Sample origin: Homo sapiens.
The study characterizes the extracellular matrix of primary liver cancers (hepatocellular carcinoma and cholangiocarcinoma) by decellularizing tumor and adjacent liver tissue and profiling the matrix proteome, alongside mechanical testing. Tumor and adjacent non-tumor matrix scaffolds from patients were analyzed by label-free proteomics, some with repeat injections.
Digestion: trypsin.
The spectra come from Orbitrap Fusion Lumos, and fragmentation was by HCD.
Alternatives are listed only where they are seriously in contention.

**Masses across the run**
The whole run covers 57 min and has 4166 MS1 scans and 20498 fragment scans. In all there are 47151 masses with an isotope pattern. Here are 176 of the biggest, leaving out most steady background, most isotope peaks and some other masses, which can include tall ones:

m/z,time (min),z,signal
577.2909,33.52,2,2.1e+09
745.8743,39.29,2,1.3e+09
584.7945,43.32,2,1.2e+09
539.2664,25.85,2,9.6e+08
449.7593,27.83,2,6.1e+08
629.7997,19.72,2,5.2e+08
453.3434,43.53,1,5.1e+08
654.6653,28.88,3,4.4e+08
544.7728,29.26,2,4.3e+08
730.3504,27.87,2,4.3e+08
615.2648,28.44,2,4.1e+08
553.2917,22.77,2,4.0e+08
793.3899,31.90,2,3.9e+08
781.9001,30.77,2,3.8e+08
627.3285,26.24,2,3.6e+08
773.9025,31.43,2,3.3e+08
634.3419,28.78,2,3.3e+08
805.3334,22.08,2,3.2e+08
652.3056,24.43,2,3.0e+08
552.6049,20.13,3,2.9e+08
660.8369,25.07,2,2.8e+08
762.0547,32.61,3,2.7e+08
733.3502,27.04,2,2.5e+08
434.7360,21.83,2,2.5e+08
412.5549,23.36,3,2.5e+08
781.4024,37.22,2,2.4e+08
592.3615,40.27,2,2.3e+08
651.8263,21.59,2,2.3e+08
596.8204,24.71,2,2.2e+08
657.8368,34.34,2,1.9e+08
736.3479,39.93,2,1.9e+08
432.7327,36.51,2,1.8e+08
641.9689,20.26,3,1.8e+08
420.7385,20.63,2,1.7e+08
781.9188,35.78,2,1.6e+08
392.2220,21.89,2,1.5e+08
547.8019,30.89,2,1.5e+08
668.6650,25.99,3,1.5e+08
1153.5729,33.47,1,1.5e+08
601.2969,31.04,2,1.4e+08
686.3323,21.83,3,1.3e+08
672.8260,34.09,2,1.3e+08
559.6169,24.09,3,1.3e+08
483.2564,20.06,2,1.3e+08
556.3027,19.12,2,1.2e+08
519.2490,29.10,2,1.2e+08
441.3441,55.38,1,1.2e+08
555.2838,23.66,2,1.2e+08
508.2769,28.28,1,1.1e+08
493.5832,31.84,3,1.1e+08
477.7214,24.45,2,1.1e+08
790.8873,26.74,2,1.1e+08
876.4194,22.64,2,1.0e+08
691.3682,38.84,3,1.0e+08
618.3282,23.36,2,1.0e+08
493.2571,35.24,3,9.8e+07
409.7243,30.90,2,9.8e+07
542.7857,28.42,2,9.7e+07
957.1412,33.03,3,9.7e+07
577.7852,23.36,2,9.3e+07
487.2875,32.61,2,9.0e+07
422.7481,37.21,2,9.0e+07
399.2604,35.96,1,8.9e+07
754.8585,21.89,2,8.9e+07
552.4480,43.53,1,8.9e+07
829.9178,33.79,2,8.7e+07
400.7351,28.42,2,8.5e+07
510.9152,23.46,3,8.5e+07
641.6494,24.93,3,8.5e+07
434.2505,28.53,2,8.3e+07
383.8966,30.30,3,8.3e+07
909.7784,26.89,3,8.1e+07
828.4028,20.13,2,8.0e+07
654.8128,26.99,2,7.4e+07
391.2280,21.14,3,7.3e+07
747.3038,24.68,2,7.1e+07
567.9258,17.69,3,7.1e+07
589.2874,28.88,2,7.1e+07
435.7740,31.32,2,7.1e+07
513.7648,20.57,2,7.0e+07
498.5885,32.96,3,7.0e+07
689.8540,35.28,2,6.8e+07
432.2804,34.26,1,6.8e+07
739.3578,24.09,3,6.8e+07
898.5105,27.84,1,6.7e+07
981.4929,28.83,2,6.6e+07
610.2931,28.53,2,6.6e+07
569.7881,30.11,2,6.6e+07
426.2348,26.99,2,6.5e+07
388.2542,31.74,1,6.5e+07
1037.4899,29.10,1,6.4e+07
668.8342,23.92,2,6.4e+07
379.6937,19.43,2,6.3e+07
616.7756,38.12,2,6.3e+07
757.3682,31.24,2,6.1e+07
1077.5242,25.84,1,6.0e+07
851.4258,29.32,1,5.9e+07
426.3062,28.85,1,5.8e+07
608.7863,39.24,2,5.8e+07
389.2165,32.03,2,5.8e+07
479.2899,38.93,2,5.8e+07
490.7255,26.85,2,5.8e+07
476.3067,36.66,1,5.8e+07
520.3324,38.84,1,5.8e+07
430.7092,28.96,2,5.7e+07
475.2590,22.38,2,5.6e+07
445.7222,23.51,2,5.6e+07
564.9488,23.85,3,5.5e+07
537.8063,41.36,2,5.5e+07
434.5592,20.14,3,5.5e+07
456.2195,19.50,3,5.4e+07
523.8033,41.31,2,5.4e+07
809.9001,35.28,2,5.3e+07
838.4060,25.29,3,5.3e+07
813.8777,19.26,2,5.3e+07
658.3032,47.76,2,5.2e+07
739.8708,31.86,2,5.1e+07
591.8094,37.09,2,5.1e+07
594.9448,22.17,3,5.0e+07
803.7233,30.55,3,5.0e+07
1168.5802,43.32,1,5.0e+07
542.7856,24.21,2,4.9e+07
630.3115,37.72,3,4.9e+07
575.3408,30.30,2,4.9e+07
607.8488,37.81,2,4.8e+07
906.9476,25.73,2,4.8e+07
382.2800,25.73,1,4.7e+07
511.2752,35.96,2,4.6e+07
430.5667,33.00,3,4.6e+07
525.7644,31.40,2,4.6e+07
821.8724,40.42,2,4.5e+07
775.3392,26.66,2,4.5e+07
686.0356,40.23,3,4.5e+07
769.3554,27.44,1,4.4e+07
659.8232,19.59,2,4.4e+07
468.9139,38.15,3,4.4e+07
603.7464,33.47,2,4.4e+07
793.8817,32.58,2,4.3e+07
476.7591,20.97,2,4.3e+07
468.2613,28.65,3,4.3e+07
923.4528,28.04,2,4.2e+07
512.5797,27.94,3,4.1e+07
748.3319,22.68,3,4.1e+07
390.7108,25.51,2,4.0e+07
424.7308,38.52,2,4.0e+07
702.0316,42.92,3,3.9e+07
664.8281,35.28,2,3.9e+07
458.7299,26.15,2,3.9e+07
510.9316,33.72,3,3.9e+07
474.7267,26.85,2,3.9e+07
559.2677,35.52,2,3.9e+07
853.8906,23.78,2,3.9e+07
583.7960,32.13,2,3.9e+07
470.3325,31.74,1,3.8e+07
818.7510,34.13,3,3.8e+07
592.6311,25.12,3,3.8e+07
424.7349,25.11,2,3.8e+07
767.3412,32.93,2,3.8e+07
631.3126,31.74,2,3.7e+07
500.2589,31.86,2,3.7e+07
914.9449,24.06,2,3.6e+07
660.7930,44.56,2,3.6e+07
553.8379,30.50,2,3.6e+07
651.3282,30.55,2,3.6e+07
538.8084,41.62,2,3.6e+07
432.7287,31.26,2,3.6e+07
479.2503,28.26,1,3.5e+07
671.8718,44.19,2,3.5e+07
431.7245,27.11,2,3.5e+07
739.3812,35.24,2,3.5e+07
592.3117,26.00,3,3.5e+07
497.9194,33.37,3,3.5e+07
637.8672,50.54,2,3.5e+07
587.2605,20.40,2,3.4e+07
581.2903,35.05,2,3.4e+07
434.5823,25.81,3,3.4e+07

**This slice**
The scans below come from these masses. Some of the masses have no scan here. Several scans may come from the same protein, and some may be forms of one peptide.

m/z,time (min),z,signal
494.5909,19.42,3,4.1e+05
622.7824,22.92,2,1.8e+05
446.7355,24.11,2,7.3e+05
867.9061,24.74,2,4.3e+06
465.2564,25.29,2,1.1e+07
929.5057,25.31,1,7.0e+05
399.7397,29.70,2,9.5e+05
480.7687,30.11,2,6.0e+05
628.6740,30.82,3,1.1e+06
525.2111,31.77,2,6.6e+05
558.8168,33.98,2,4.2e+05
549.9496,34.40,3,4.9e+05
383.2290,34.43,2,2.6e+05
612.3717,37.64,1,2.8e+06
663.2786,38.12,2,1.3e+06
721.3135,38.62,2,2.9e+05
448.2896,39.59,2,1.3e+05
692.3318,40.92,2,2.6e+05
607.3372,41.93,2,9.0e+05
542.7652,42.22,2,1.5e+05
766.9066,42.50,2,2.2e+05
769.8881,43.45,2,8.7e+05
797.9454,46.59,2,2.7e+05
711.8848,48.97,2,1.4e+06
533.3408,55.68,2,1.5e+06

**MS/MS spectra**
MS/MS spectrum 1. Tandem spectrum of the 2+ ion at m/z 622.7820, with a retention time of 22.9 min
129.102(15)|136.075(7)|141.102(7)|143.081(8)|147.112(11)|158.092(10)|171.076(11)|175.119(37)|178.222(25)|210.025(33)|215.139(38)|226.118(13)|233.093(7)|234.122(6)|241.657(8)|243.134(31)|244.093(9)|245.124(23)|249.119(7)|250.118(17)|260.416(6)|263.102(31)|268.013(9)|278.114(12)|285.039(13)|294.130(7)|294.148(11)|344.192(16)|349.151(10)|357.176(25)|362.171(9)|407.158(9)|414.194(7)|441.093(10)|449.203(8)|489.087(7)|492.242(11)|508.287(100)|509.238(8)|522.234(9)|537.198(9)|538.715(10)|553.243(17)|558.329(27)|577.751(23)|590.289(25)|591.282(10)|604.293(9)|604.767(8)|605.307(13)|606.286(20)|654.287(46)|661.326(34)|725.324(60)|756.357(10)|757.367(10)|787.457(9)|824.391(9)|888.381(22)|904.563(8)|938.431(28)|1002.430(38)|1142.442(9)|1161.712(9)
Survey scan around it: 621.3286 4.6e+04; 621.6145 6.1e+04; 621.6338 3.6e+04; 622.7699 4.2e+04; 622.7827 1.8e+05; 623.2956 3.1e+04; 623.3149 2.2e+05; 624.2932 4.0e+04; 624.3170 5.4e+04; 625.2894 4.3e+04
Shortlist:
1. LENYATSM(+15.99)GSR (firm)
Fragment annotation:
175.119	y(1)
553.243	y(5)
654.287	y(6)
725.324	y(7)
888.381	y(8)
1002.430	y(9)
243.134	b(2)
357.176	b(3)
591.282	b(5)
158.092	y(1)-NH3
245.124	y(2)-NH3
590.289	y(6)-CH4SO
661.326	y(7)-CH4SO
824.391	y(8)-CH4SO
938.431	y(9)-CH4SO
215.139	a(2)
349.151	NYA internal
407.158	ENY internal
136.075	immonium Y

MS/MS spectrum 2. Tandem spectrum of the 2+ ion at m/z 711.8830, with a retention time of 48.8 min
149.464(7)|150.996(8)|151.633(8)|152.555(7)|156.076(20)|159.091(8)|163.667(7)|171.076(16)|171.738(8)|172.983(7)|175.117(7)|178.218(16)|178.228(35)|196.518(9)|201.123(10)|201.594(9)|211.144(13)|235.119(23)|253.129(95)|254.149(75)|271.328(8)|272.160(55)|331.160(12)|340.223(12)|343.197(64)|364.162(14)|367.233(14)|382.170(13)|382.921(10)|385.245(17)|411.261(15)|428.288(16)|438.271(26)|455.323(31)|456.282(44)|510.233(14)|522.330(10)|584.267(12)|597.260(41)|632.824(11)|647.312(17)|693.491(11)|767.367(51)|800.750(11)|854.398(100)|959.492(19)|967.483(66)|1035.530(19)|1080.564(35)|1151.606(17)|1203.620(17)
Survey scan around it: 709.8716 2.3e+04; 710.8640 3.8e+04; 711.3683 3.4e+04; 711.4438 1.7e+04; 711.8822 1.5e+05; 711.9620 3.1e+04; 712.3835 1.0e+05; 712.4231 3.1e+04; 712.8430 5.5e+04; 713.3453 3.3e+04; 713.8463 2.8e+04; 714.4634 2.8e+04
Shortlist:
1. ASLALLSGLSQEPH (firm)
Fragment annotation:
156.076	y(1)
253.129	y(2)
382.170	y(3)
510.233	y(4)
597.260	y(5)
767.367	y(7)
854.398	y(8)
967.483	y(9)
1080.564	y(10)
1151.606	y(11)
272.160	b(3)
343.197	b(4)
456.282	b(5)
235.119	y(2)-H2O
364.162	y(3)-H2O
254.149	b(3)-H2O
438.271	b(5)-H2O
428.288	a(5)
201.123	SL internal
385.245	SLAL internal

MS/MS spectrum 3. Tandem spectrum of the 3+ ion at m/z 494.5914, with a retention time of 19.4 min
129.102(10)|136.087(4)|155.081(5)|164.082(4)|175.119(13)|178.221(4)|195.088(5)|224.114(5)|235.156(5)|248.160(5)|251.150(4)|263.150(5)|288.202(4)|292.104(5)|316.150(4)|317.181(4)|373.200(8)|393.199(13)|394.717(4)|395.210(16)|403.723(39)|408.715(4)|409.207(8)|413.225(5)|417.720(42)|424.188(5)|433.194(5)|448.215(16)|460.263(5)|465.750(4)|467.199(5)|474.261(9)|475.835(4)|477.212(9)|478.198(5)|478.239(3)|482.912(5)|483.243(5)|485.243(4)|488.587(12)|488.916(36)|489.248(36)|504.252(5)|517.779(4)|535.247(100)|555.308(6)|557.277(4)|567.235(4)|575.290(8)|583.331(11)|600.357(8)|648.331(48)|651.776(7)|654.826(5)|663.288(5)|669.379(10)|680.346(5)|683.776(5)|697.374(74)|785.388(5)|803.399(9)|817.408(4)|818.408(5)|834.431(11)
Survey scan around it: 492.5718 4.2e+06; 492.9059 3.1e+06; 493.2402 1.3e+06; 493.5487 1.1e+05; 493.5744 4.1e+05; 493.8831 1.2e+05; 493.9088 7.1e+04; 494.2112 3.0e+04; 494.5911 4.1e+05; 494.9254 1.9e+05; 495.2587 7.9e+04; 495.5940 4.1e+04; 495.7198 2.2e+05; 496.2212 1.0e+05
Shortlist:
1. RQAGLGNHLSGSER (firm)
Fragment annotation:
175.119	y(1)
448.215	y(4)
535.247	y(5)
648.331	y(6)
785.388	y(7)
393.199	y(7) 2+
413.225	b(4)
583.331	b(6)
697.374	b(7)
834.431	b(8)
417.720	b(8) 2+
474.261	b(9) 2+
517.779	b(10) 2+
680.346	b(7)-NH3
817.408	b(8)-NH3
408.715	b(8)-H2O 2+
409.207	b(8)-NH3 2+
465.750	b(9)-NH3 2+
669.379	a(7)
488.587	precursor-H2O 3+
488.916	precursor-NH3 3+
251.150	HL internal
489.248	precursor-NH3 3+ iso1

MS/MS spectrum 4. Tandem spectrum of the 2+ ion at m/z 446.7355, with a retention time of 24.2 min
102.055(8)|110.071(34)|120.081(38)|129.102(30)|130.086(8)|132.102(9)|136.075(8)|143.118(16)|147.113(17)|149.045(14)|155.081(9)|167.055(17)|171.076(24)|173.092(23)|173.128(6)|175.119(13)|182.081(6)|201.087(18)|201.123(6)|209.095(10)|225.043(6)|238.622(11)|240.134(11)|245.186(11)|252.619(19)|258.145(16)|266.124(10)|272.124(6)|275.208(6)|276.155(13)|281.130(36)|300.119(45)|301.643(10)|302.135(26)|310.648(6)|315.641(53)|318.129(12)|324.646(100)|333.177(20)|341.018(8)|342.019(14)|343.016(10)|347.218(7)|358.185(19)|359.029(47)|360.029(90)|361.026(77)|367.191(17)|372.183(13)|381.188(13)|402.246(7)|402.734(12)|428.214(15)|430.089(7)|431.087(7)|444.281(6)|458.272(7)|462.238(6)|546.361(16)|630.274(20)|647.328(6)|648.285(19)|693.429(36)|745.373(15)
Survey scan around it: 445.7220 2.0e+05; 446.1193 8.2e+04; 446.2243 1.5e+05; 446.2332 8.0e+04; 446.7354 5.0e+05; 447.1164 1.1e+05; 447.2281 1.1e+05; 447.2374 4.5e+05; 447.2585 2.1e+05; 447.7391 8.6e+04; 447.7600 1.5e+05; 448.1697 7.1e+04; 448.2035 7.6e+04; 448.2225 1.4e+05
Shortlist:
1. HQTHGSLL (good)
Fragment annotation:
132.102	y(1)
245.186	y(2)
266.124	b(2)
252.619	b(4) 2+
281.130	b(5) 2+
648.285	b(6)
324.646	b(6) 2+
381.188	b(7) 2+
272.124	b(5)-H2O 2+
630.274	b(6)-H2O
315.641	b(6)-H2O 2+
372.183	b(7)-H2O 2+
240.134	GSL-H2O internal
258.145	GSL internal
110.071	immonium H

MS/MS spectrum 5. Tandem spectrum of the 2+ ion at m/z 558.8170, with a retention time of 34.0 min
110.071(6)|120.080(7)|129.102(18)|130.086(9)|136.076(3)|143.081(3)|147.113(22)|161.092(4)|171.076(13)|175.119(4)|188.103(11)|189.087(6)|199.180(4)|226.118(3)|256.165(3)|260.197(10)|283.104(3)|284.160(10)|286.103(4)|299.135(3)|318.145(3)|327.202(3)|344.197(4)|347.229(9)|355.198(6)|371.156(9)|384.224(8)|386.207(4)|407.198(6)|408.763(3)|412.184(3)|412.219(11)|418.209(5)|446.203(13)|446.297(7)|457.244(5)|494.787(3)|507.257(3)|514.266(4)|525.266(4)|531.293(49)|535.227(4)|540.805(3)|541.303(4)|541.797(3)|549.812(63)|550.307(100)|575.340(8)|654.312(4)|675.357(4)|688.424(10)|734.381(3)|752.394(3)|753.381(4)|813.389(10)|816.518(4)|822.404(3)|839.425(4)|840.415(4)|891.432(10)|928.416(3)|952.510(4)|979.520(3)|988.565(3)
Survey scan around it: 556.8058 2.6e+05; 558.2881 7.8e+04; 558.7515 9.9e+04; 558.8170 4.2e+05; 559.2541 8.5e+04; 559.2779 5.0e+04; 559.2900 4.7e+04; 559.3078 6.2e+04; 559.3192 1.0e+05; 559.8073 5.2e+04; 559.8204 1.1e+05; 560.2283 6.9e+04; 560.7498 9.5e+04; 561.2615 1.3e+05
Shortlist:
1. QGDKLEVSLK (firm)
Fragment annotation:
147.113	y(1)
260.197	y(2)
347.229	y(3)
446.297	y(4)
575.340	y(5)
688.424	y(6)
816.518	y(7)
408.763	y(7) 2+
988.565	y(9)
494.787	y(9) 2+
129.102	y(1)-H2O
130.086	y(1)-NH3
283.104	b(3)-H2O
412.184	b(4)-NH3
525.266	b(5)-NH3
654.312	b(6)-NH3
752.394	b(7)-H2O
753.381	b(7)-NH3
839.425	b(8)-H2O
840.415	b(8)-NH3
952.510	b(9)-H2O
549.812	precursor-H2O 2+
550.307	precursor-NH3 2+

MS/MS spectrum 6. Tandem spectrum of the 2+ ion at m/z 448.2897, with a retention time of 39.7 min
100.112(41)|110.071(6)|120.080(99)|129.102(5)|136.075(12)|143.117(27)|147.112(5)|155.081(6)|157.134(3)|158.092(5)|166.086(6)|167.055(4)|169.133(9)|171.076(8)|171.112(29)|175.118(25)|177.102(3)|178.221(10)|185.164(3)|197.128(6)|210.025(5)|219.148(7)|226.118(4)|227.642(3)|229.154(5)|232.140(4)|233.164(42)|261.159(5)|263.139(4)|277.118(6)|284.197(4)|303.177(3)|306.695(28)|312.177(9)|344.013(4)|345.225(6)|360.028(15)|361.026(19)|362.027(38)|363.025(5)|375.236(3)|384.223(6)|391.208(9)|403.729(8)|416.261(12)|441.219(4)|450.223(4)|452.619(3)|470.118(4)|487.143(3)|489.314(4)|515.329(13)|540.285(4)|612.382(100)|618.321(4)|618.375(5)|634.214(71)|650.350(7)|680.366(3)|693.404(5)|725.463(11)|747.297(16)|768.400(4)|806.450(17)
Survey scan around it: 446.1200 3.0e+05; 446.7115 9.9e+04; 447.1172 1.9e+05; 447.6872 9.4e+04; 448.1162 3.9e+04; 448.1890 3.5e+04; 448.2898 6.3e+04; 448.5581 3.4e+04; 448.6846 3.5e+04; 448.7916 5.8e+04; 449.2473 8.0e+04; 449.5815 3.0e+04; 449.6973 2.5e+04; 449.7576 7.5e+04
Shortlist:
1. AVIPVLQR (firm)
Fragment annotation:
175.118	y(1)
303.177	y(2)
416.261	y(3)
515.329	y(4)
612.382	y(5)
306.695	y(5) 2+
725.463	y(6)
171.112	b(2)
284.197	b(3)
158.092	y(1)-NH3
143.117	a(2)

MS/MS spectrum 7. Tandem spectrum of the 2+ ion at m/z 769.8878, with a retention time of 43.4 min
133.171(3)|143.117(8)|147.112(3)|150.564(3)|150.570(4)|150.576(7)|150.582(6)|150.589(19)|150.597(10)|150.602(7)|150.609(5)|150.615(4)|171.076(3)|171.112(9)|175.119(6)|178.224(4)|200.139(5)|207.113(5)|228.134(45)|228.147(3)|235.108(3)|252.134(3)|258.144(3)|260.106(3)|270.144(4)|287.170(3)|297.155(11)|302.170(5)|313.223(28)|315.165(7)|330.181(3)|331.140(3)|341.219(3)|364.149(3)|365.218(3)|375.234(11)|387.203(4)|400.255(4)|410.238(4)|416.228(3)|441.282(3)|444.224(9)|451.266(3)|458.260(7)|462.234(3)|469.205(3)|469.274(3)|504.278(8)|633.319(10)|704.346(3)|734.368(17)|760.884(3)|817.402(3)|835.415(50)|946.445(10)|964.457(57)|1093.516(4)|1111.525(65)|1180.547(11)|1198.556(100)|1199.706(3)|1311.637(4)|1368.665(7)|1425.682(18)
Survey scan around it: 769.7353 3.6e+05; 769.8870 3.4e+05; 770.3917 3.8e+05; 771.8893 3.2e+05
Shortlist:
1. IGGLSFETTEESLR (firm)
Fragment annotation:
175.119	y(1)
375.234	y(3)
504.278	y(4)
633.319	y(5)
734.368	y(6)
835.415	y(7)
964.457	y(8)
1111.525	y(9)
1198.556	y(10)
1311.637	y(11)
1368.665	y(12)
1425.682	y(13)
171.112	b(2)
228.134	b(3)
341.219	b(4)
817.402	y(7)-H2O
946.445	y(8)-H2O
1093.516	y(9)-H2O
1180.547	y(10)-H2O
704.346	y(13)-H2O 2+
410.238	b(5)-H2O
143.117	a(2)
200.139	a(3)
313.223	a(4)
760.884	precursor-H2O 2+
207.113	SF-CO internal
235.108	SF internal
258.144	GLS internal
315.165	GGLS internal
364.149	SFE internal

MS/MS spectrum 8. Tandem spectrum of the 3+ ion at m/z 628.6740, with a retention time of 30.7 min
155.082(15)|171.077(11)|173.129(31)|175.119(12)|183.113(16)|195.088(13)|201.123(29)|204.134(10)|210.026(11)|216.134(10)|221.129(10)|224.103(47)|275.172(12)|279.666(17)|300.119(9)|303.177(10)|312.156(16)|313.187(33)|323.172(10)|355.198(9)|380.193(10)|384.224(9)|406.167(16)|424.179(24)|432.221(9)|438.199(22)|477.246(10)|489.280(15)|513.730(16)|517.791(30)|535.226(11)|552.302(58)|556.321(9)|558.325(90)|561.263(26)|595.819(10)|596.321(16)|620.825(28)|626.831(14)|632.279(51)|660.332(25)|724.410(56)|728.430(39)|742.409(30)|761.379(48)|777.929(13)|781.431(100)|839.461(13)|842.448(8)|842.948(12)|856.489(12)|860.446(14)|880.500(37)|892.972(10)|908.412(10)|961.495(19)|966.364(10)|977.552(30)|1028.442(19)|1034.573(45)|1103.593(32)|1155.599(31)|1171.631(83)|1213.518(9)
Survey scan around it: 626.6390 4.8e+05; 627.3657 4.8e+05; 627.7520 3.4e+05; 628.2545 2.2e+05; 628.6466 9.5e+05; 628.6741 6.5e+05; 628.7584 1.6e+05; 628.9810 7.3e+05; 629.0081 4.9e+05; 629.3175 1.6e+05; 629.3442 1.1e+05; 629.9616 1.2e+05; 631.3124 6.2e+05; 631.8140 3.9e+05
Shortlist:
1. VTEAPSKPITVTVEEQR (firm)
Fragment annotation:
175.119	y(1)
303.177	y(2)
432.221	y(3)
561.263	y(4)
660.332	y(5)
761.379	y(6)
860.446	y(7)
961.495	y(8)
1171.631	y(10)
742.409	y(13) 2+
777.929	y(14) 2+
842.448	y(15) 2+
892.972	y(16) 2+
201.123	b(2)
183.113	b(2)-H2O
312.156	b(3)-H2O
173.129	a(2)
313.187	PSK internal
384.224	APSK internal
842.948	y(15) 2+ iso1

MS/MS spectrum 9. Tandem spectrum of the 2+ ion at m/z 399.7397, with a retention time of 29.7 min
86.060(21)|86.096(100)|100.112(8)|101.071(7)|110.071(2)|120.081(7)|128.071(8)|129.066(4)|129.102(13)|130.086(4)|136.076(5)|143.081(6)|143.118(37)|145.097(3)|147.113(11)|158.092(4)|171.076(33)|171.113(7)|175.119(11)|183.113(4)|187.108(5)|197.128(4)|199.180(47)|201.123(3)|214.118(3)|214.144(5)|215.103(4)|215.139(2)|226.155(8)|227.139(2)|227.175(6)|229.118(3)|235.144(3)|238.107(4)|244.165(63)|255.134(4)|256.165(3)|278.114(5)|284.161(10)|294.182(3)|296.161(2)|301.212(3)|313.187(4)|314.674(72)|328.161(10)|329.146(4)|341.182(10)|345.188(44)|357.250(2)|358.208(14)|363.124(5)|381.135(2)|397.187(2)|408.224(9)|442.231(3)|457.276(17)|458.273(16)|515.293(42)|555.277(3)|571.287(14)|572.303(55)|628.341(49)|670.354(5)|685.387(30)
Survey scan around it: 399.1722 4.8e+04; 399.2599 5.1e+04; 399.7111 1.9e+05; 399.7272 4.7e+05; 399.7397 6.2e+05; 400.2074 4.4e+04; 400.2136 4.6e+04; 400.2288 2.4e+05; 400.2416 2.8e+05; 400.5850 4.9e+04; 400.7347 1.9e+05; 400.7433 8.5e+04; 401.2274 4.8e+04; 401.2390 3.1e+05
Shortlist:
1. LLDVNPK (firm)
Fragment annotation:
147.113	y(1)
244.165	y(2)
358.208	y(3)
457.276	y(4)
572.303	y(5)
685.387	y(6)
227.175	b(2)
129.102	y(1)-H2O
130.086	y(1)-NH3
226.155	y(2)-H2O
227.139	y(2)-NH3
341.182	y(3)-NH3
555.277	y(5)-NH3
199.180	a(2)
187.108	DV-CO internal
201.123	LD-CO internal
214.118	VN internal
215.103	DV internal
229.118	LD internal
329.146	DVN internal
442.231	LDVN internal
86.096	immonium L/I

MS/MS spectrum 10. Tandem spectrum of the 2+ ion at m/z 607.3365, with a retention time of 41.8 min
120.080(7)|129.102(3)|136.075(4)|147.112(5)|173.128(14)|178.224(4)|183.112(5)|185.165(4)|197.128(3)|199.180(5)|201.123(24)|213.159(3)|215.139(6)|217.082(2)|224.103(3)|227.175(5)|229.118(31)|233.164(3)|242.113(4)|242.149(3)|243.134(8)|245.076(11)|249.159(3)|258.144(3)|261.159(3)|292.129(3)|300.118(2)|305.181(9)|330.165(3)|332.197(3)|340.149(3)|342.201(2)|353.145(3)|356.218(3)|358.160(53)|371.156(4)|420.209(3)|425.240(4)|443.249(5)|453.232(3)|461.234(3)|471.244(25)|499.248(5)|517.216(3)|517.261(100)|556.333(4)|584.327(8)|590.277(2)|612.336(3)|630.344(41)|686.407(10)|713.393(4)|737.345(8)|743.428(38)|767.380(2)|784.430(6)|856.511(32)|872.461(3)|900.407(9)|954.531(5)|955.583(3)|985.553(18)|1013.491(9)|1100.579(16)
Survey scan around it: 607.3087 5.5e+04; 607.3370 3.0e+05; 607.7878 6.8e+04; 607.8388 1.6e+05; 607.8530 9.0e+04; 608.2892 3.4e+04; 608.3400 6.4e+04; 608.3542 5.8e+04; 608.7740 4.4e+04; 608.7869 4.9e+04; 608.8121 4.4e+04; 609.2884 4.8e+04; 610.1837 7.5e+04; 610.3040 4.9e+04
Shortlist:
1. IDELLIPDSAK (firm)
Fragment annotation:
147.112	y(1)
305.181	y(3)
420.209	y(4)
517.261	y(5)
630.344	y(6)
743.428	y(7)
856.511	y(8)
985.553	y(9)
1100.579	y(10)
229.118	b(2)
358.160	b(3)
471.244	b(4)
584.327	b(5)
129.102	y(1)-H2O
499.248	y(5)-H2O
612.336	y(6)-H2O
340.149	b(3)-H2O
453.232	b(4)-H2O
201.123	a(2)
330.165	a(3)
443.249	a(4)
556.333	a(5)
199.180	LL-CO internal
215.139	EL-CO internal
217.082	DE-CO internal
227.175	LL internal
243.134	EL internal
245.076	DE internal
300.118	PDS internal
356.218	ELL internal
371.156	PDSA internal

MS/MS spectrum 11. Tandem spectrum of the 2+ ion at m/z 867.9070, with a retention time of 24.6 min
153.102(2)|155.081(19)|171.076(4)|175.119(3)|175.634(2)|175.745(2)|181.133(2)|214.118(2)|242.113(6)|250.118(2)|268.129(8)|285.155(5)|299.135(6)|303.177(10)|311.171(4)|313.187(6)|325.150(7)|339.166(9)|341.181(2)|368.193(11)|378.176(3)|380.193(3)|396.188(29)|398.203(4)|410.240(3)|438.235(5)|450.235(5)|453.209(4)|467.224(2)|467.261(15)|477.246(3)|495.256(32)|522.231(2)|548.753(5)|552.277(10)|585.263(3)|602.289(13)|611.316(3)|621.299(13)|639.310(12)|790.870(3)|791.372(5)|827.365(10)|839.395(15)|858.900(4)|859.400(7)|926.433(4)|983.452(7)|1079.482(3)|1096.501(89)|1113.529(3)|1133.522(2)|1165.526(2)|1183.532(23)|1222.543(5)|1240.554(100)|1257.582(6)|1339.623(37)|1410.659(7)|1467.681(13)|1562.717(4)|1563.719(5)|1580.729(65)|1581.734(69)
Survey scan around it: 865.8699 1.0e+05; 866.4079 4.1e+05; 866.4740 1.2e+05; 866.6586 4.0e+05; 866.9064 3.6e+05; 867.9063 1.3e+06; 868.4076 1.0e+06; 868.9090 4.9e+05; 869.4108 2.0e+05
Shortlist:
1. GPP(+15.99)GP(+15.99)P(+15.99)GSSGPP(+15.99)GPAGATGR (speculative)
2. GPP(+15.99)GPP(+15.99)GSSGP(+15.99)P(+15.99)GPAGATGR (speculative)
3. GPP(+15.99)GPP(+15.99)GSSGPP(+15.99)GP(+15.99)AGATGR (speculative)
Fragment annotation (best match):
175.119	y(1)
477.246	y(11) 2+
1410.659	y(16)
1467.681	y(17)
1580.729	y(18)
790.870	y(18) 2+
839.395	y(19) 2+
155.081	b(2)
268.129	b(3)
325.150	b(4)
1562.717	y(18)-H2O
250.118	b(3)-H2O
858.900	precursor-H2O 2+
242.113	SGP internal
339.166	P(+15.99)GPA internal
396.188	P(+15.99)GPAG internal
398.203	PAGAT internal
467.224	P(+15.99)GPAGA internal
791.372	y(18) 2+ iso1
859.400	precursor-H2O 2+ iso1
1563.719	y(18)-H2O iso1
1581.734	y(18) iso1

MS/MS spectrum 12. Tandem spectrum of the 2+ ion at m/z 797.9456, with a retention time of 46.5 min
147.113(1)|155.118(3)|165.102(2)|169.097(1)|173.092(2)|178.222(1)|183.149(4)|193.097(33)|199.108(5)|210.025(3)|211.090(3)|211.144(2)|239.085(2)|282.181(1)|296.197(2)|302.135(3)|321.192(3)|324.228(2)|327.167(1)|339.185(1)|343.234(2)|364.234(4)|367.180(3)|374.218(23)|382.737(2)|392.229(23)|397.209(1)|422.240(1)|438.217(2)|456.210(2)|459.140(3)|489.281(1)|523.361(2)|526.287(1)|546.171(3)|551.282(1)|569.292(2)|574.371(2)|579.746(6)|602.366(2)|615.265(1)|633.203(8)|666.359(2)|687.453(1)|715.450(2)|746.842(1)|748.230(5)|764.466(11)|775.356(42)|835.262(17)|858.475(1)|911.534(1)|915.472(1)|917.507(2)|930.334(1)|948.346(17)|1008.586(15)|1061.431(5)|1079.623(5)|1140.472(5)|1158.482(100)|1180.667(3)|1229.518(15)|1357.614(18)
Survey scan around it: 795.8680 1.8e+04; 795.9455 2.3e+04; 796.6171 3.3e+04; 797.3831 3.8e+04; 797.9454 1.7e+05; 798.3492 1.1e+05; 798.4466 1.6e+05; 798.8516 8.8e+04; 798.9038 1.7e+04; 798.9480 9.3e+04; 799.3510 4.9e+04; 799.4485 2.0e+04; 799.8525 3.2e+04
Shortlist:
1. TAELTAPFPPVGAPVK (firm)
Fragment annotation:
147.113	y(1)
343.234	y(3)
764.466	y(8)
382.737	y(8) 2+
911.534	y(9)
1008.586	y(10)
1079.623	y(11)
1180.667	y(12)
173.092	b(2)
302.135	b(3)
397.209	b(4)-H2O
569.292	b(6)-H2O

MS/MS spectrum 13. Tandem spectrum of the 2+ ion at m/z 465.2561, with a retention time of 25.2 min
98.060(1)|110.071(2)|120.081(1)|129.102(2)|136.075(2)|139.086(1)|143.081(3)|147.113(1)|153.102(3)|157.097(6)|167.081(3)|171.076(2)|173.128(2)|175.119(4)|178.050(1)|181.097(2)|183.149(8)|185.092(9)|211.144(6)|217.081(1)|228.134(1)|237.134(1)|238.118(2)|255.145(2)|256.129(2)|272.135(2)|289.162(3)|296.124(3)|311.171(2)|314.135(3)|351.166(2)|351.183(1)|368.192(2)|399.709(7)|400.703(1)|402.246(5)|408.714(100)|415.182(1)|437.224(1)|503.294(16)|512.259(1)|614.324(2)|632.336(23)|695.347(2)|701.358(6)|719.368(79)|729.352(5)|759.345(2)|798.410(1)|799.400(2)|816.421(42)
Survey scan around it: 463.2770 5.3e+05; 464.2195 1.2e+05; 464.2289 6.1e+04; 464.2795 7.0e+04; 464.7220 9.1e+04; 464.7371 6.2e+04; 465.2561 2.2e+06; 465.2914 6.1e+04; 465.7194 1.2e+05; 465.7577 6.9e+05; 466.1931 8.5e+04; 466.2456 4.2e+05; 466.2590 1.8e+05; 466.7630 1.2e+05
Shortlist:
1. IPSETLNR (firm)
Fragment annotation:
175.119	y(1)
289.162	y(2)
402.246	y(3)
503.294	y(4)
632.336	y(5)
719.368	y(6)
816.421	y(7)
408.714	y(7) 2+
211.144	b(2)
272.135	y(2)-NH3
614.324	y(5)-H2O
701.358	y(6)-H2O
351.183	y(6)-H2O 2+
798.410	y(7)-H2O
799.400	y(7)-NH3
399.709	y(7)-H2O 2+
183.149	a(2)
157.097	PS-CO internal
167.081	PS-H2O internal
185.092	PS internal
217.081	SE internal
228.134	LN internal
296.124	PSE-H2O internal
314.135	PSE internal
415.182	PSET internal

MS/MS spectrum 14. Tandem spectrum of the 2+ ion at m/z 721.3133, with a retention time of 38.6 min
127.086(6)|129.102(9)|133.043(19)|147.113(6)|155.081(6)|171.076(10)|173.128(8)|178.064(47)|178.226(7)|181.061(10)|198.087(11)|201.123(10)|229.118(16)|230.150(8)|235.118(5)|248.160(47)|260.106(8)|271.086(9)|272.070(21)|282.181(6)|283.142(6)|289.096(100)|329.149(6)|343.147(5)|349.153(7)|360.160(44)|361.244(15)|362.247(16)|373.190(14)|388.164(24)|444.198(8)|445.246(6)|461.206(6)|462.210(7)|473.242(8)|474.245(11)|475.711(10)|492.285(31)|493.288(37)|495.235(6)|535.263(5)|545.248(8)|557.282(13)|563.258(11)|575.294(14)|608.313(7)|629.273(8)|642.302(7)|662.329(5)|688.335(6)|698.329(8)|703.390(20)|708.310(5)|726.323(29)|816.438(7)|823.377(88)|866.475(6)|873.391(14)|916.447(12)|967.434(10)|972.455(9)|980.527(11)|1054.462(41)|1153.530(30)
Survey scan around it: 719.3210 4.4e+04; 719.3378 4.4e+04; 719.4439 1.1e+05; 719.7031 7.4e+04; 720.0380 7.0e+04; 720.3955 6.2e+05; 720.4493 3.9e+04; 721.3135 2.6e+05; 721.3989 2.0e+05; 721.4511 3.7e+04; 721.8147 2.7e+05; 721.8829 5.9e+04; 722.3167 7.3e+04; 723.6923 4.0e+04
Shortlist:
1. C(+57.02)QVSGSPPHYFY (firm)
Fragment annotation:
329.149	y(2)
629.273	y(4)
726.323	y(5)
823.377	y(6)
967.434	y(8)
1054.462	y(9)
1153.530	y(10)
289.096	b(2)
388.164	b(3)
475.711	b(9) 2+
271.086	b(2)-H2O
272.070	b(2)-NH3
133.043	a(1)
495.235	PPHY internal
545.248	PHYF internal
642.302	PPHYF internal

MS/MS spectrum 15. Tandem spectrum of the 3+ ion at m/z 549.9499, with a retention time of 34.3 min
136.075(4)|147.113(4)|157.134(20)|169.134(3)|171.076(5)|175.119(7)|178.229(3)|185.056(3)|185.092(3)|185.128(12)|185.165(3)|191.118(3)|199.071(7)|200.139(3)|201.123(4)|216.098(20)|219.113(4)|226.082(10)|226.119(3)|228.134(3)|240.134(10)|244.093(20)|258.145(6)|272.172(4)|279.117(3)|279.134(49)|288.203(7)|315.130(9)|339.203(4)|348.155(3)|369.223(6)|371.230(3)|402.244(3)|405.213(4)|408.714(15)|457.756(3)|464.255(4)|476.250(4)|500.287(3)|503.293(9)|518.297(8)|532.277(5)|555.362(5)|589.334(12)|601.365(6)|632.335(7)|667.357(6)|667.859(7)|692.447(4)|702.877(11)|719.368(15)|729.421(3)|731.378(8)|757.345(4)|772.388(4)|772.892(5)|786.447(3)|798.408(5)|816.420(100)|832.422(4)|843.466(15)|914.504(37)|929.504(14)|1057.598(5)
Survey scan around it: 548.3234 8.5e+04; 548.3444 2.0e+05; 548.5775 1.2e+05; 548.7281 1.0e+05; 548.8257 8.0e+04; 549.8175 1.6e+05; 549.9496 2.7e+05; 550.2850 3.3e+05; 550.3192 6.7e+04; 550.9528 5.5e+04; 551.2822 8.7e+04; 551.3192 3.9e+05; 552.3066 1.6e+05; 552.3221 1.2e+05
Relative to scan 13, this peptide measures about 718.33 Da heavier. Shared peaks include that scan's y(1), y(3), y(4), y(5), y(6), y(7) and y(7) 2+.
Shortlist:
1. NEAFEKIPSETLNR (firm)
Fragment annotation:
175.119	y(1)
402.244	y(3)
503.293	y(4)
632.335	y(5)
719.368	y(6)
816.420	y(7)
408.714	y(7) 2+
929.504	y(8)
1057.598	y(9)
667.357	y(11) 2+
702.877	y(12) 2+
244.093	b(2)
315.130	b(3)
832.422	b(7)
798.408	y(7)-H2O
226.082	b(2)-H2O
216.098	a(2)
185.092	PS internal
191.118	AF-CO internal
200.139	LN-CO internal
219.113	AF internal
228.134	LN internal
240.134	EK-H2O internal
258.145	EK internal
348.155	EAF internal
371.230	EKI internal
405.213	FEK internal
476.250	AFEK internal
518.297	FEKI internal
667.859	y(11) 2+ iso1

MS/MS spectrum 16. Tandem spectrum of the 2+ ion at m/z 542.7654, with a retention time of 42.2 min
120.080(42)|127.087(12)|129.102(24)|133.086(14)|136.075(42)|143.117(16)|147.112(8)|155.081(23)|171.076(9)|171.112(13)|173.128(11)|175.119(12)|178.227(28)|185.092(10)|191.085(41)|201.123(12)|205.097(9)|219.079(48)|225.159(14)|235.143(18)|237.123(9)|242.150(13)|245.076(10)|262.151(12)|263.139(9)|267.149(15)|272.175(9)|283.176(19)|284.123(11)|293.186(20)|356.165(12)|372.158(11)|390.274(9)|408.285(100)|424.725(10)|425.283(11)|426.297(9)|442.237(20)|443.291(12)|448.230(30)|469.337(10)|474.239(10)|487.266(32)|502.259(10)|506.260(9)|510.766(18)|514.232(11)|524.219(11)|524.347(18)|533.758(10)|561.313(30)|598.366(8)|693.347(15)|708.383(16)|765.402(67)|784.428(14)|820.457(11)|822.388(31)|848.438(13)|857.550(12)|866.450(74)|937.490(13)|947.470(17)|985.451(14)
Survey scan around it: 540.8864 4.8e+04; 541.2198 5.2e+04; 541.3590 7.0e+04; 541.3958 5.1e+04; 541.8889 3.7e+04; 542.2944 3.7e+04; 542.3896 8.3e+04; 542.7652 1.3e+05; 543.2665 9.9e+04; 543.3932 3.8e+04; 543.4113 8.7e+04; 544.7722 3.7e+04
Shortlist:
1. M(+15.99)ATGFIWSR (firm)
Fragment annotation:
175.119	y(1)
262.151	y(2)
448.230	y(3)
561.313	y(4)
708.383	y(5)
765.402	y(6)
866.450	y(7)
937.490	y(8)
219.079	b(2)
524.219	b(5)
848.438	y(7)-H2O
424.725	y(7)-H2O 2+
155.081	b(2)-CH4SO
191.085	a(2)
510.766	precursor-CH4SO 2+
533.758	precursor-H2O 2+
120.080	immonium F

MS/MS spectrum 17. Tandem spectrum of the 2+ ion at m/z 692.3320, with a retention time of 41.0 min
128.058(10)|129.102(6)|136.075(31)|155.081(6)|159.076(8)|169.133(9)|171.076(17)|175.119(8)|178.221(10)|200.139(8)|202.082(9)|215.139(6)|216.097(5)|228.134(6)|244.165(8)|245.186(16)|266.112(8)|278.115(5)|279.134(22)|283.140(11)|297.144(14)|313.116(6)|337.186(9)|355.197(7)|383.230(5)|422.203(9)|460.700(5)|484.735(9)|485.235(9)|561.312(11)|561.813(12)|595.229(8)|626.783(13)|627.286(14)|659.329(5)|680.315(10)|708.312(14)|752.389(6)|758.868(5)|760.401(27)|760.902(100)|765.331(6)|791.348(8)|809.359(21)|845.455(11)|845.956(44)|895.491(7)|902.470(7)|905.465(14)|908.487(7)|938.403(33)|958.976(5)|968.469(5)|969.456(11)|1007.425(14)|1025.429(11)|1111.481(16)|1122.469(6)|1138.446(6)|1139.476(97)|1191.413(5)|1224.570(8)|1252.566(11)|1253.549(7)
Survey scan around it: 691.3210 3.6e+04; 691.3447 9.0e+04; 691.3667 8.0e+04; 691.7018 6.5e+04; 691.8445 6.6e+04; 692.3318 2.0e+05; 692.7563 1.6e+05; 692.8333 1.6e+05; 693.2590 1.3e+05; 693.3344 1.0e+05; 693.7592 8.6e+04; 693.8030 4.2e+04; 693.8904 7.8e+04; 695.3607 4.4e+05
Shortlist:
1. YRDC(+57.02)LTESNLI (firm)
Fragment annotation:
245.186	y(2)
595.229	b(4)
708.312	b(5)
809.359	b(6)
938.403	b(7)
1025.429	b(8)
1139.476	b(9)
1252.566	b(10)
626.783	b(10) 2+
659.329	y(6)-NH3
791.348	b(6)-H2O
460.700	b(7)-H2O 2+
1007.425	b(8)-H2O
680.315	a(5)
1111.481	a(9)
1224.570	a(10)
136.075	immonium Y
627.286	b(10) 2+ iso1

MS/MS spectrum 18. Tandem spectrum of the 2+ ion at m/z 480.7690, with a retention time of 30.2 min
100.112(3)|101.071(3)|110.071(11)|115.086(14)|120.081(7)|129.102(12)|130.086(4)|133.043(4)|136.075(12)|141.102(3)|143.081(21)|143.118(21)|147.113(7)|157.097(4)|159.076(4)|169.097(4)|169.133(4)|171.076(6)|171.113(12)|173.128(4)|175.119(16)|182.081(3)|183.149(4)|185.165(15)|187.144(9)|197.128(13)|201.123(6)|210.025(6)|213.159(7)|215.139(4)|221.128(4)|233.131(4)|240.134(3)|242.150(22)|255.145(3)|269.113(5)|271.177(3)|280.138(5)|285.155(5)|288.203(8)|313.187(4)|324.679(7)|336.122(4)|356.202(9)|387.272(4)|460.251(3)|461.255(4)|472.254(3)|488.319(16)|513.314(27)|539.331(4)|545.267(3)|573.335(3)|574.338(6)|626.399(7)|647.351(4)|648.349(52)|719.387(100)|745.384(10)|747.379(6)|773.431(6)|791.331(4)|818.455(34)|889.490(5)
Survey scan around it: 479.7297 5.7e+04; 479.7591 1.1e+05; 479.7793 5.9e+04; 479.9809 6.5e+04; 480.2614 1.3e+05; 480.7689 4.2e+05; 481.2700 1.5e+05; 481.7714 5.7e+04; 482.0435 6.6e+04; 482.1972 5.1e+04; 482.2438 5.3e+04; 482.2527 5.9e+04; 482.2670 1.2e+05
Shortlist:
1. AAVAC(+57.02)TVLR (firm)
Fragment annotation:
175.119	y(1)
288.203	y(2)
387.272	y(3)
488.319	y(4)
648.349	y(5)
324.679	y(5) 2+
719.387	y(6)
818.455	y(7)
889.490	y(8)
143.081	b(2)
242.150	b(3)
313.187	b(4)
271.177	y(2)-NH3
115.086	a(2)
472.254	precursor-NH3 2+
143.118	AV-CO internal
171.113	AV internal
173.128	TV-CO internal
185.165	VL-CO internal
201.123	TV internal
213.159	VL internal
133.043	immonium C(cam)

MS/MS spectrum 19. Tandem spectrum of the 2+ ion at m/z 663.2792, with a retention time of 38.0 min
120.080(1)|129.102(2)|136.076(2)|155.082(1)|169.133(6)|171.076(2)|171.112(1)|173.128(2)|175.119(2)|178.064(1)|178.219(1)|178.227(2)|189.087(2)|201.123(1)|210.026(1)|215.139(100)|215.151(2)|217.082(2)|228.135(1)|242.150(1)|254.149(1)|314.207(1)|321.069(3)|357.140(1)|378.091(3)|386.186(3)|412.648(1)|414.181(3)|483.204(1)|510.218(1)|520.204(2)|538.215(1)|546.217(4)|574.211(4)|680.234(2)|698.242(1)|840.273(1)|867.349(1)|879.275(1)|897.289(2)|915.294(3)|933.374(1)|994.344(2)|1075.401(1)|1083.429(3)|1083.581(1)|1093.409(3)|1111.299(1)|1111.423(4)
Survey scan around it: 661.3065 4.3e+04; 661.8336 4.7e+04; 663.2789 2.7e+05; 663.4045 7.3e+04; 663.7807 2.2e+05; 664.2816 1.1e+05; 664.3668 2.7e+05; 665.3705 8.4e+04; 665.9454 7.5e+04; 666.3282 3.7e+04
Shortlist:
1. SEGTYC(+57.02)C(+57.02)GPVPV (firm)
Fragment annotation:
215.139	y(2)
314.207	y(3)
217.082	b(2)
538.215	b(5)
698.242	b(6)
915.294	b(8)
1111.423	b(10)
357.140	b(4)-H2O
520.204	b(5)-H2O
680.234	b(6)-H2O
840.273	b(7)-H2O
897.289	b(8)-H2O
994.344	b(9)-H2O
1093.409	b(10)-H2O
189.087	a(2)
510.218	a(5)
1083.429	a(10)
155.082	GP internal
254.149	GPV internal
321.069	C(+57.02)C(+57.02) internal
378.091	C(+57.02)C(+57.02)G internal
414.181	C(+57.02)GPV internal
136.076	immonium Y

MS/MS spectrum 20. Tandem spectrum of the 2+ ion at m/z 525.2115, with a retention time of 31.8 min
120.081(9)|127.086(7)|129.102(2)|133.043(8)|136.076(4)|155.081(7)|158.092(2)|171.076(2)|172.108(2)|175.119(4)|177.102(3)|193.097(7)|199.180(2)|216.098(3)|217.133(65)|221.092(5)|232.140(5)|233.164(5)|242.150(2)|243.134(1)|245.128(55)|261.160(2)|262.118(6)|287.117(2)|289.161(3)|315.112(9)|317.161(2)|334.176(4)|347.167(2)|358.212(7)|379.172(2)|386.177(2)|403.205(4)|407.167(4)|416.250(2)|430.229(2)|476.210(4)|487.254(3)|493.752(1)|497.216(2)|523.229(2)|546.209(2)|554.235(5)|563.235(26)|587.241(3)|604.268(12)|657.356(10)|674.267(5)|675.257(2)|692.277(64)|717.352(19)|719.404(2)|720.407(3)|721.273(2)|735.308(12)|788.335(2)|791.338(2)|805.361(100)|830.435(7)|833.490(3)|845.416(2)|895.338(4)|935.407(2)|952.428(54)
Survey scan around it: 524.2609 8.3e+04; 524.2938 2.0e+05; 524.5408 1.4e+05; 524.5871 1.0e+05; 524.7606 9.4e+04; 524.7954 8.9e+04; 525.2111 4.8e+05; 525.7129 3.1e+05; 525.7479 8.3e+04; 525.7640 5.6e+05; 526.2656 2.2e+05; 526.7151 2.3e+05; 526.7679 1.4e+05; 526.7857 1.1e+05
Shortlist:
1. GPC(+57.02)PDGHFY (tentative)
Fragment annotation:
523.229	y(4)
262.118	y(4) 2+
735.308	y(6)
895.338	y(7)
155.081	b(2)
315.112	b(3)
721.273	b(7)
127.086	a(2)
287.117	a(3)
120.081	immonium F
133.043	immonium C(cam)
136.076	immonium Y

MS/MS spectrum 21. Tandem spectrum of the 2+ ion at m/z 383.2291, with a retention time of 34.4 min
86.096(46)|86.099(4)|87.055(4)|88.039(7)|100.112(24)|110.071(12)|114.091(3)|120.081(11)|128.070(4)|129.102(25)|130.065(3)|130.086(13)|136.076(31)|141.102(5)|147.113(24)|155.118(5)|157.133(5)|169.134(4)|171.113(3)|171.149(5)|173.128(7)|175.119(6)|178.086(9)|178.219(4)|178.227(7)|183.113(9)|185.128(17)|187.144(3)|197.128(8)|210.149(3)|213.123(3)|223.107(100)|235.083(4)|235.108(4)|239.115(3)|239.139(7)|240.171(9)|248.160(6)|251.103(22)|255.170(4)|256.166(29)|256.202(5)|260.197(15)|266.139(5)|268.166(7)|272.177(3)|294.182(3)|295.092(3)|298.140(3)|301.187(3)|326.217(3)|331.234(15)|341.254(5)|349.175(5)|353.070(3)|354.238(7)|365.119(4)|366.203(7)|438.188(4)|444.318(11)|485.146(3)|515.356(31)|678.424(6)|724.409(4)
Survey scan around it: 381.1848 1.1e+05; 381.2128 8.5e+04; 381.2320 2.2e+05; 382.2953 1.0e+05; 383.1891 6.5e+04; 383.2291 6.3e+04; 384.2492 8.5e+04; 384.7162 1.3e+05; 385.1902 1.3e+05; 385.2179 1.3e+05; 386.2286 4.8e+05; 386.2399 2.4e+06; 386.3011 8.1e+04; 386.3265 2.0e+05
Shortlist:
1. SYALALK (firm)
Fragment annotation:
147.113	y(1)
260.197	y(2)
331.234	y(3)
444.318	y(4)
515.356	y(5)
678.424	y(6)
251.103	b(2)
129.102	y(1)-H2O
130.086	y(1)-NH3
223.107	a(2)
157.133	AL-CO internal
185.128	AL internal
235.108	YA internal
256.166	ALA internal
86.096	immonium L/I
136.076	immonium Y

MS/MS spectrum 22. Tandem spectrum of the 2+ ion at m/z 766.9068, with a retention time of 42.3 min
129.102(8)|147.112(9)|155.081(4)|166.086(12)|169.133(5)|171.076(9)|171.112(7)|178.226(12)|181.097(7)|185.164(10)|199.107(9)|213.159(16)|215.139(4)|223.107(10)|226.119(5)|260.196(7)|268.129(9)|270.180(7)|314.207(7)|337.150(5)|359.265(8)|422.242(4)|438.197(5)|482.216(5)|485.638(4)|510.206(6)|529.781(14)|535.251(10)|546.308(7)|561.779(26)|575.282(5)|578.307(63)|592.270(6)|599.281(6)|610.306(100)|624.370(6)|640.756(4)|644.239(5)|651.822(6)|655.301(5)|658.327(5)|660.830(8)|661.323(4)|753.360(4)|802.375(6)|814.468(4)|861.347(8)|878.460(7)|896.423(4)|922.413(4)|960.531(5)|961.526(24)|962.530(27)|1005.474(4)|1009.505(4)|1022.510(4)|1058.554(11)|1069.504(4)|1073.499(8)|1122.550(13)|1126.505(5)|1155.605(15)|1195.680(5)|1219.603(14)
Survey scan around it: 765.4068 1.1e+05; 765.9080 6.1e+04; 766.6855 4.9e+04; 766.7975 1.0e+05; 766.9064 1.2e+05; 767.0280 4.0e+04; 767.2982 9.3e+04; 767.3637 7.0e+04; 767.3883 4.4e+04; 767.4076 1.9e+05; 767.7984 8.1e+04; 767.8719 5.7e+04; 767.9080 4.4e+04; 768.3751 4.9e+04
Shortlist:
1. VLTPP(+15.99)MGTVM(+15.99)DVLK (fair)
2. VLTPPM(+15.99)GTVM(+15.99)DVLK (speculative)
Fragment annotation (best match):
147.112	y(1)
260.196	y(2)
359.265	y(3)
878.460	y(8)
1009.505	y(9)
1122.550	y(10)
561.779	y(10) 2+
1219.603	y(11)
610.306	y(11) 2+
660.830	y(12) 2+
213.159	b(2)
314.207	b(3)
129.102	y(1)-H2O
814.468	y(8)-CH4SO
1058.554	y(10)-CH4SO
529.781	y(10)-CH4SO 2+
1155.605	y(11)-CH4SO
578.307	y(11)-CH4SO 2+
651.822	y(12)-H2O 2+
185.164	a(2)
599.281	PP(+15.99)MGTV internal

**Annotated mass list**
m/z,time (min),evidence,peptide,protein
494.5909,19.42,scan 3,RQAGLGNHLSGSER,TGFBI
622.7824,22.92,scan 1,LENYATSM(+15.99)GSR,TCP1
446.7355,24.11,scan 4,HQTHGSLL,HSPG2
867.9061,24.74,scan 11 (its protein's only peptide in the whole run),GPP(+15.99)GP(+15.99)P(+15.99)GSSGPP(+15.99)GPAGATGR (only a guess),"COL4A4, if the peptide is right (rests on one peptide)"
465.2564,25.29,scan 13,IPSETLNR,TGFBI
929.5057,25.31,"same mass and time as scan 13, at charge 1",IPSETLNR,TGFBI
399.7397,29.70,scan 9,LLDVNPK,TGM2
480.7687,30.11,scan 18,AAVAC(+57.02)TVLR,TGM2 (or a close relative)
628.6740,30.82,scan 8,VTEAPSKPITVTVEEQR,HSPG2
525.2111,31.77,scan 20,GPC(+57.02)PDGHFY (only a guess),"HSPG2, if the peptide is right"
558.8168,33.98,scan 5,QGDKLEVSLK,TGFBI
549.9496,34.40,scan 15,NEAFEKIPSETLNR,TGFBI
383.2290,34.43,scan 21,SYALALK,NUDT5
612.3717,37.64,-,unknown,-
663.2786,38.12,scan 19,SEGTYC(+57.02)C(+57.02)GPVPV,TGM2
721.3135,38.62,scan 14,C(+57.02)QVSGSPPHYFY,HSPG2
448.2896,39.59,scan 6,AVIPVLQR,NUDT5
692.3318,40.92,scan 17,YRDC(+57.02)LTESNLI,TGM2
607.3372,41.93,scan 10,IDELLIPDSAK,TGFBI
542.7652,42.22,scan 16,M(+15.99)ATGFIWSR,MPC2
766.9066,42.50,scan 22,VLTPP(+15.99)MGTVM(+15.99)DVLK (uncertain),"TGFBI, if the peptide is right"
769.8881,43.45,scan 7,IGGLSFETTEESLR,HNRNPA2B1
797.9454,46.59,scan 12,TAELTAPFPPVGAPVK,COL8A1
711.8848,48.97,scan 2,ASLALLSGLSQEPH,GSDMD
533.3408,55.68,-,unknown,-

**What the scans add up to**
- Scans 3, 5, 10, 13 and 15: 5 peptides of Transforming growth factor-beta-induced protein ig-h3 (TGFBI, Q15582). These scans cover residues 282-295, 367-377, 396-409 and 593-602 of its 683 residues. Scan 22 may belong here too.
- Scans 4, 8 and 14: 3 peptides of Basement membrane-specific heparan sulfate proteoglycan core protein (HSPG2, P98160). These scans cover residues 1698-1709, 1763-1779 and 2196-2203 of its 4391 residues. Scan 20 may belong here too.
- Scans 6 and 21: 2 peptides of ADP-sugar pyrophosphatase (NUDT5, Q9UKK9). These scans cover residues 63-70 and 199-205 of its 219 residues.
- Scans 9, 17, 18 and 19: 4 peptides of Protein-glutamine gamma-glutamyltransferase 2 (TGM2, P21980). These scans cover residues 196-202, 281-289, 365-376 and 551-561 of its 687 residues. 1 of the peptides could also come from a close relative.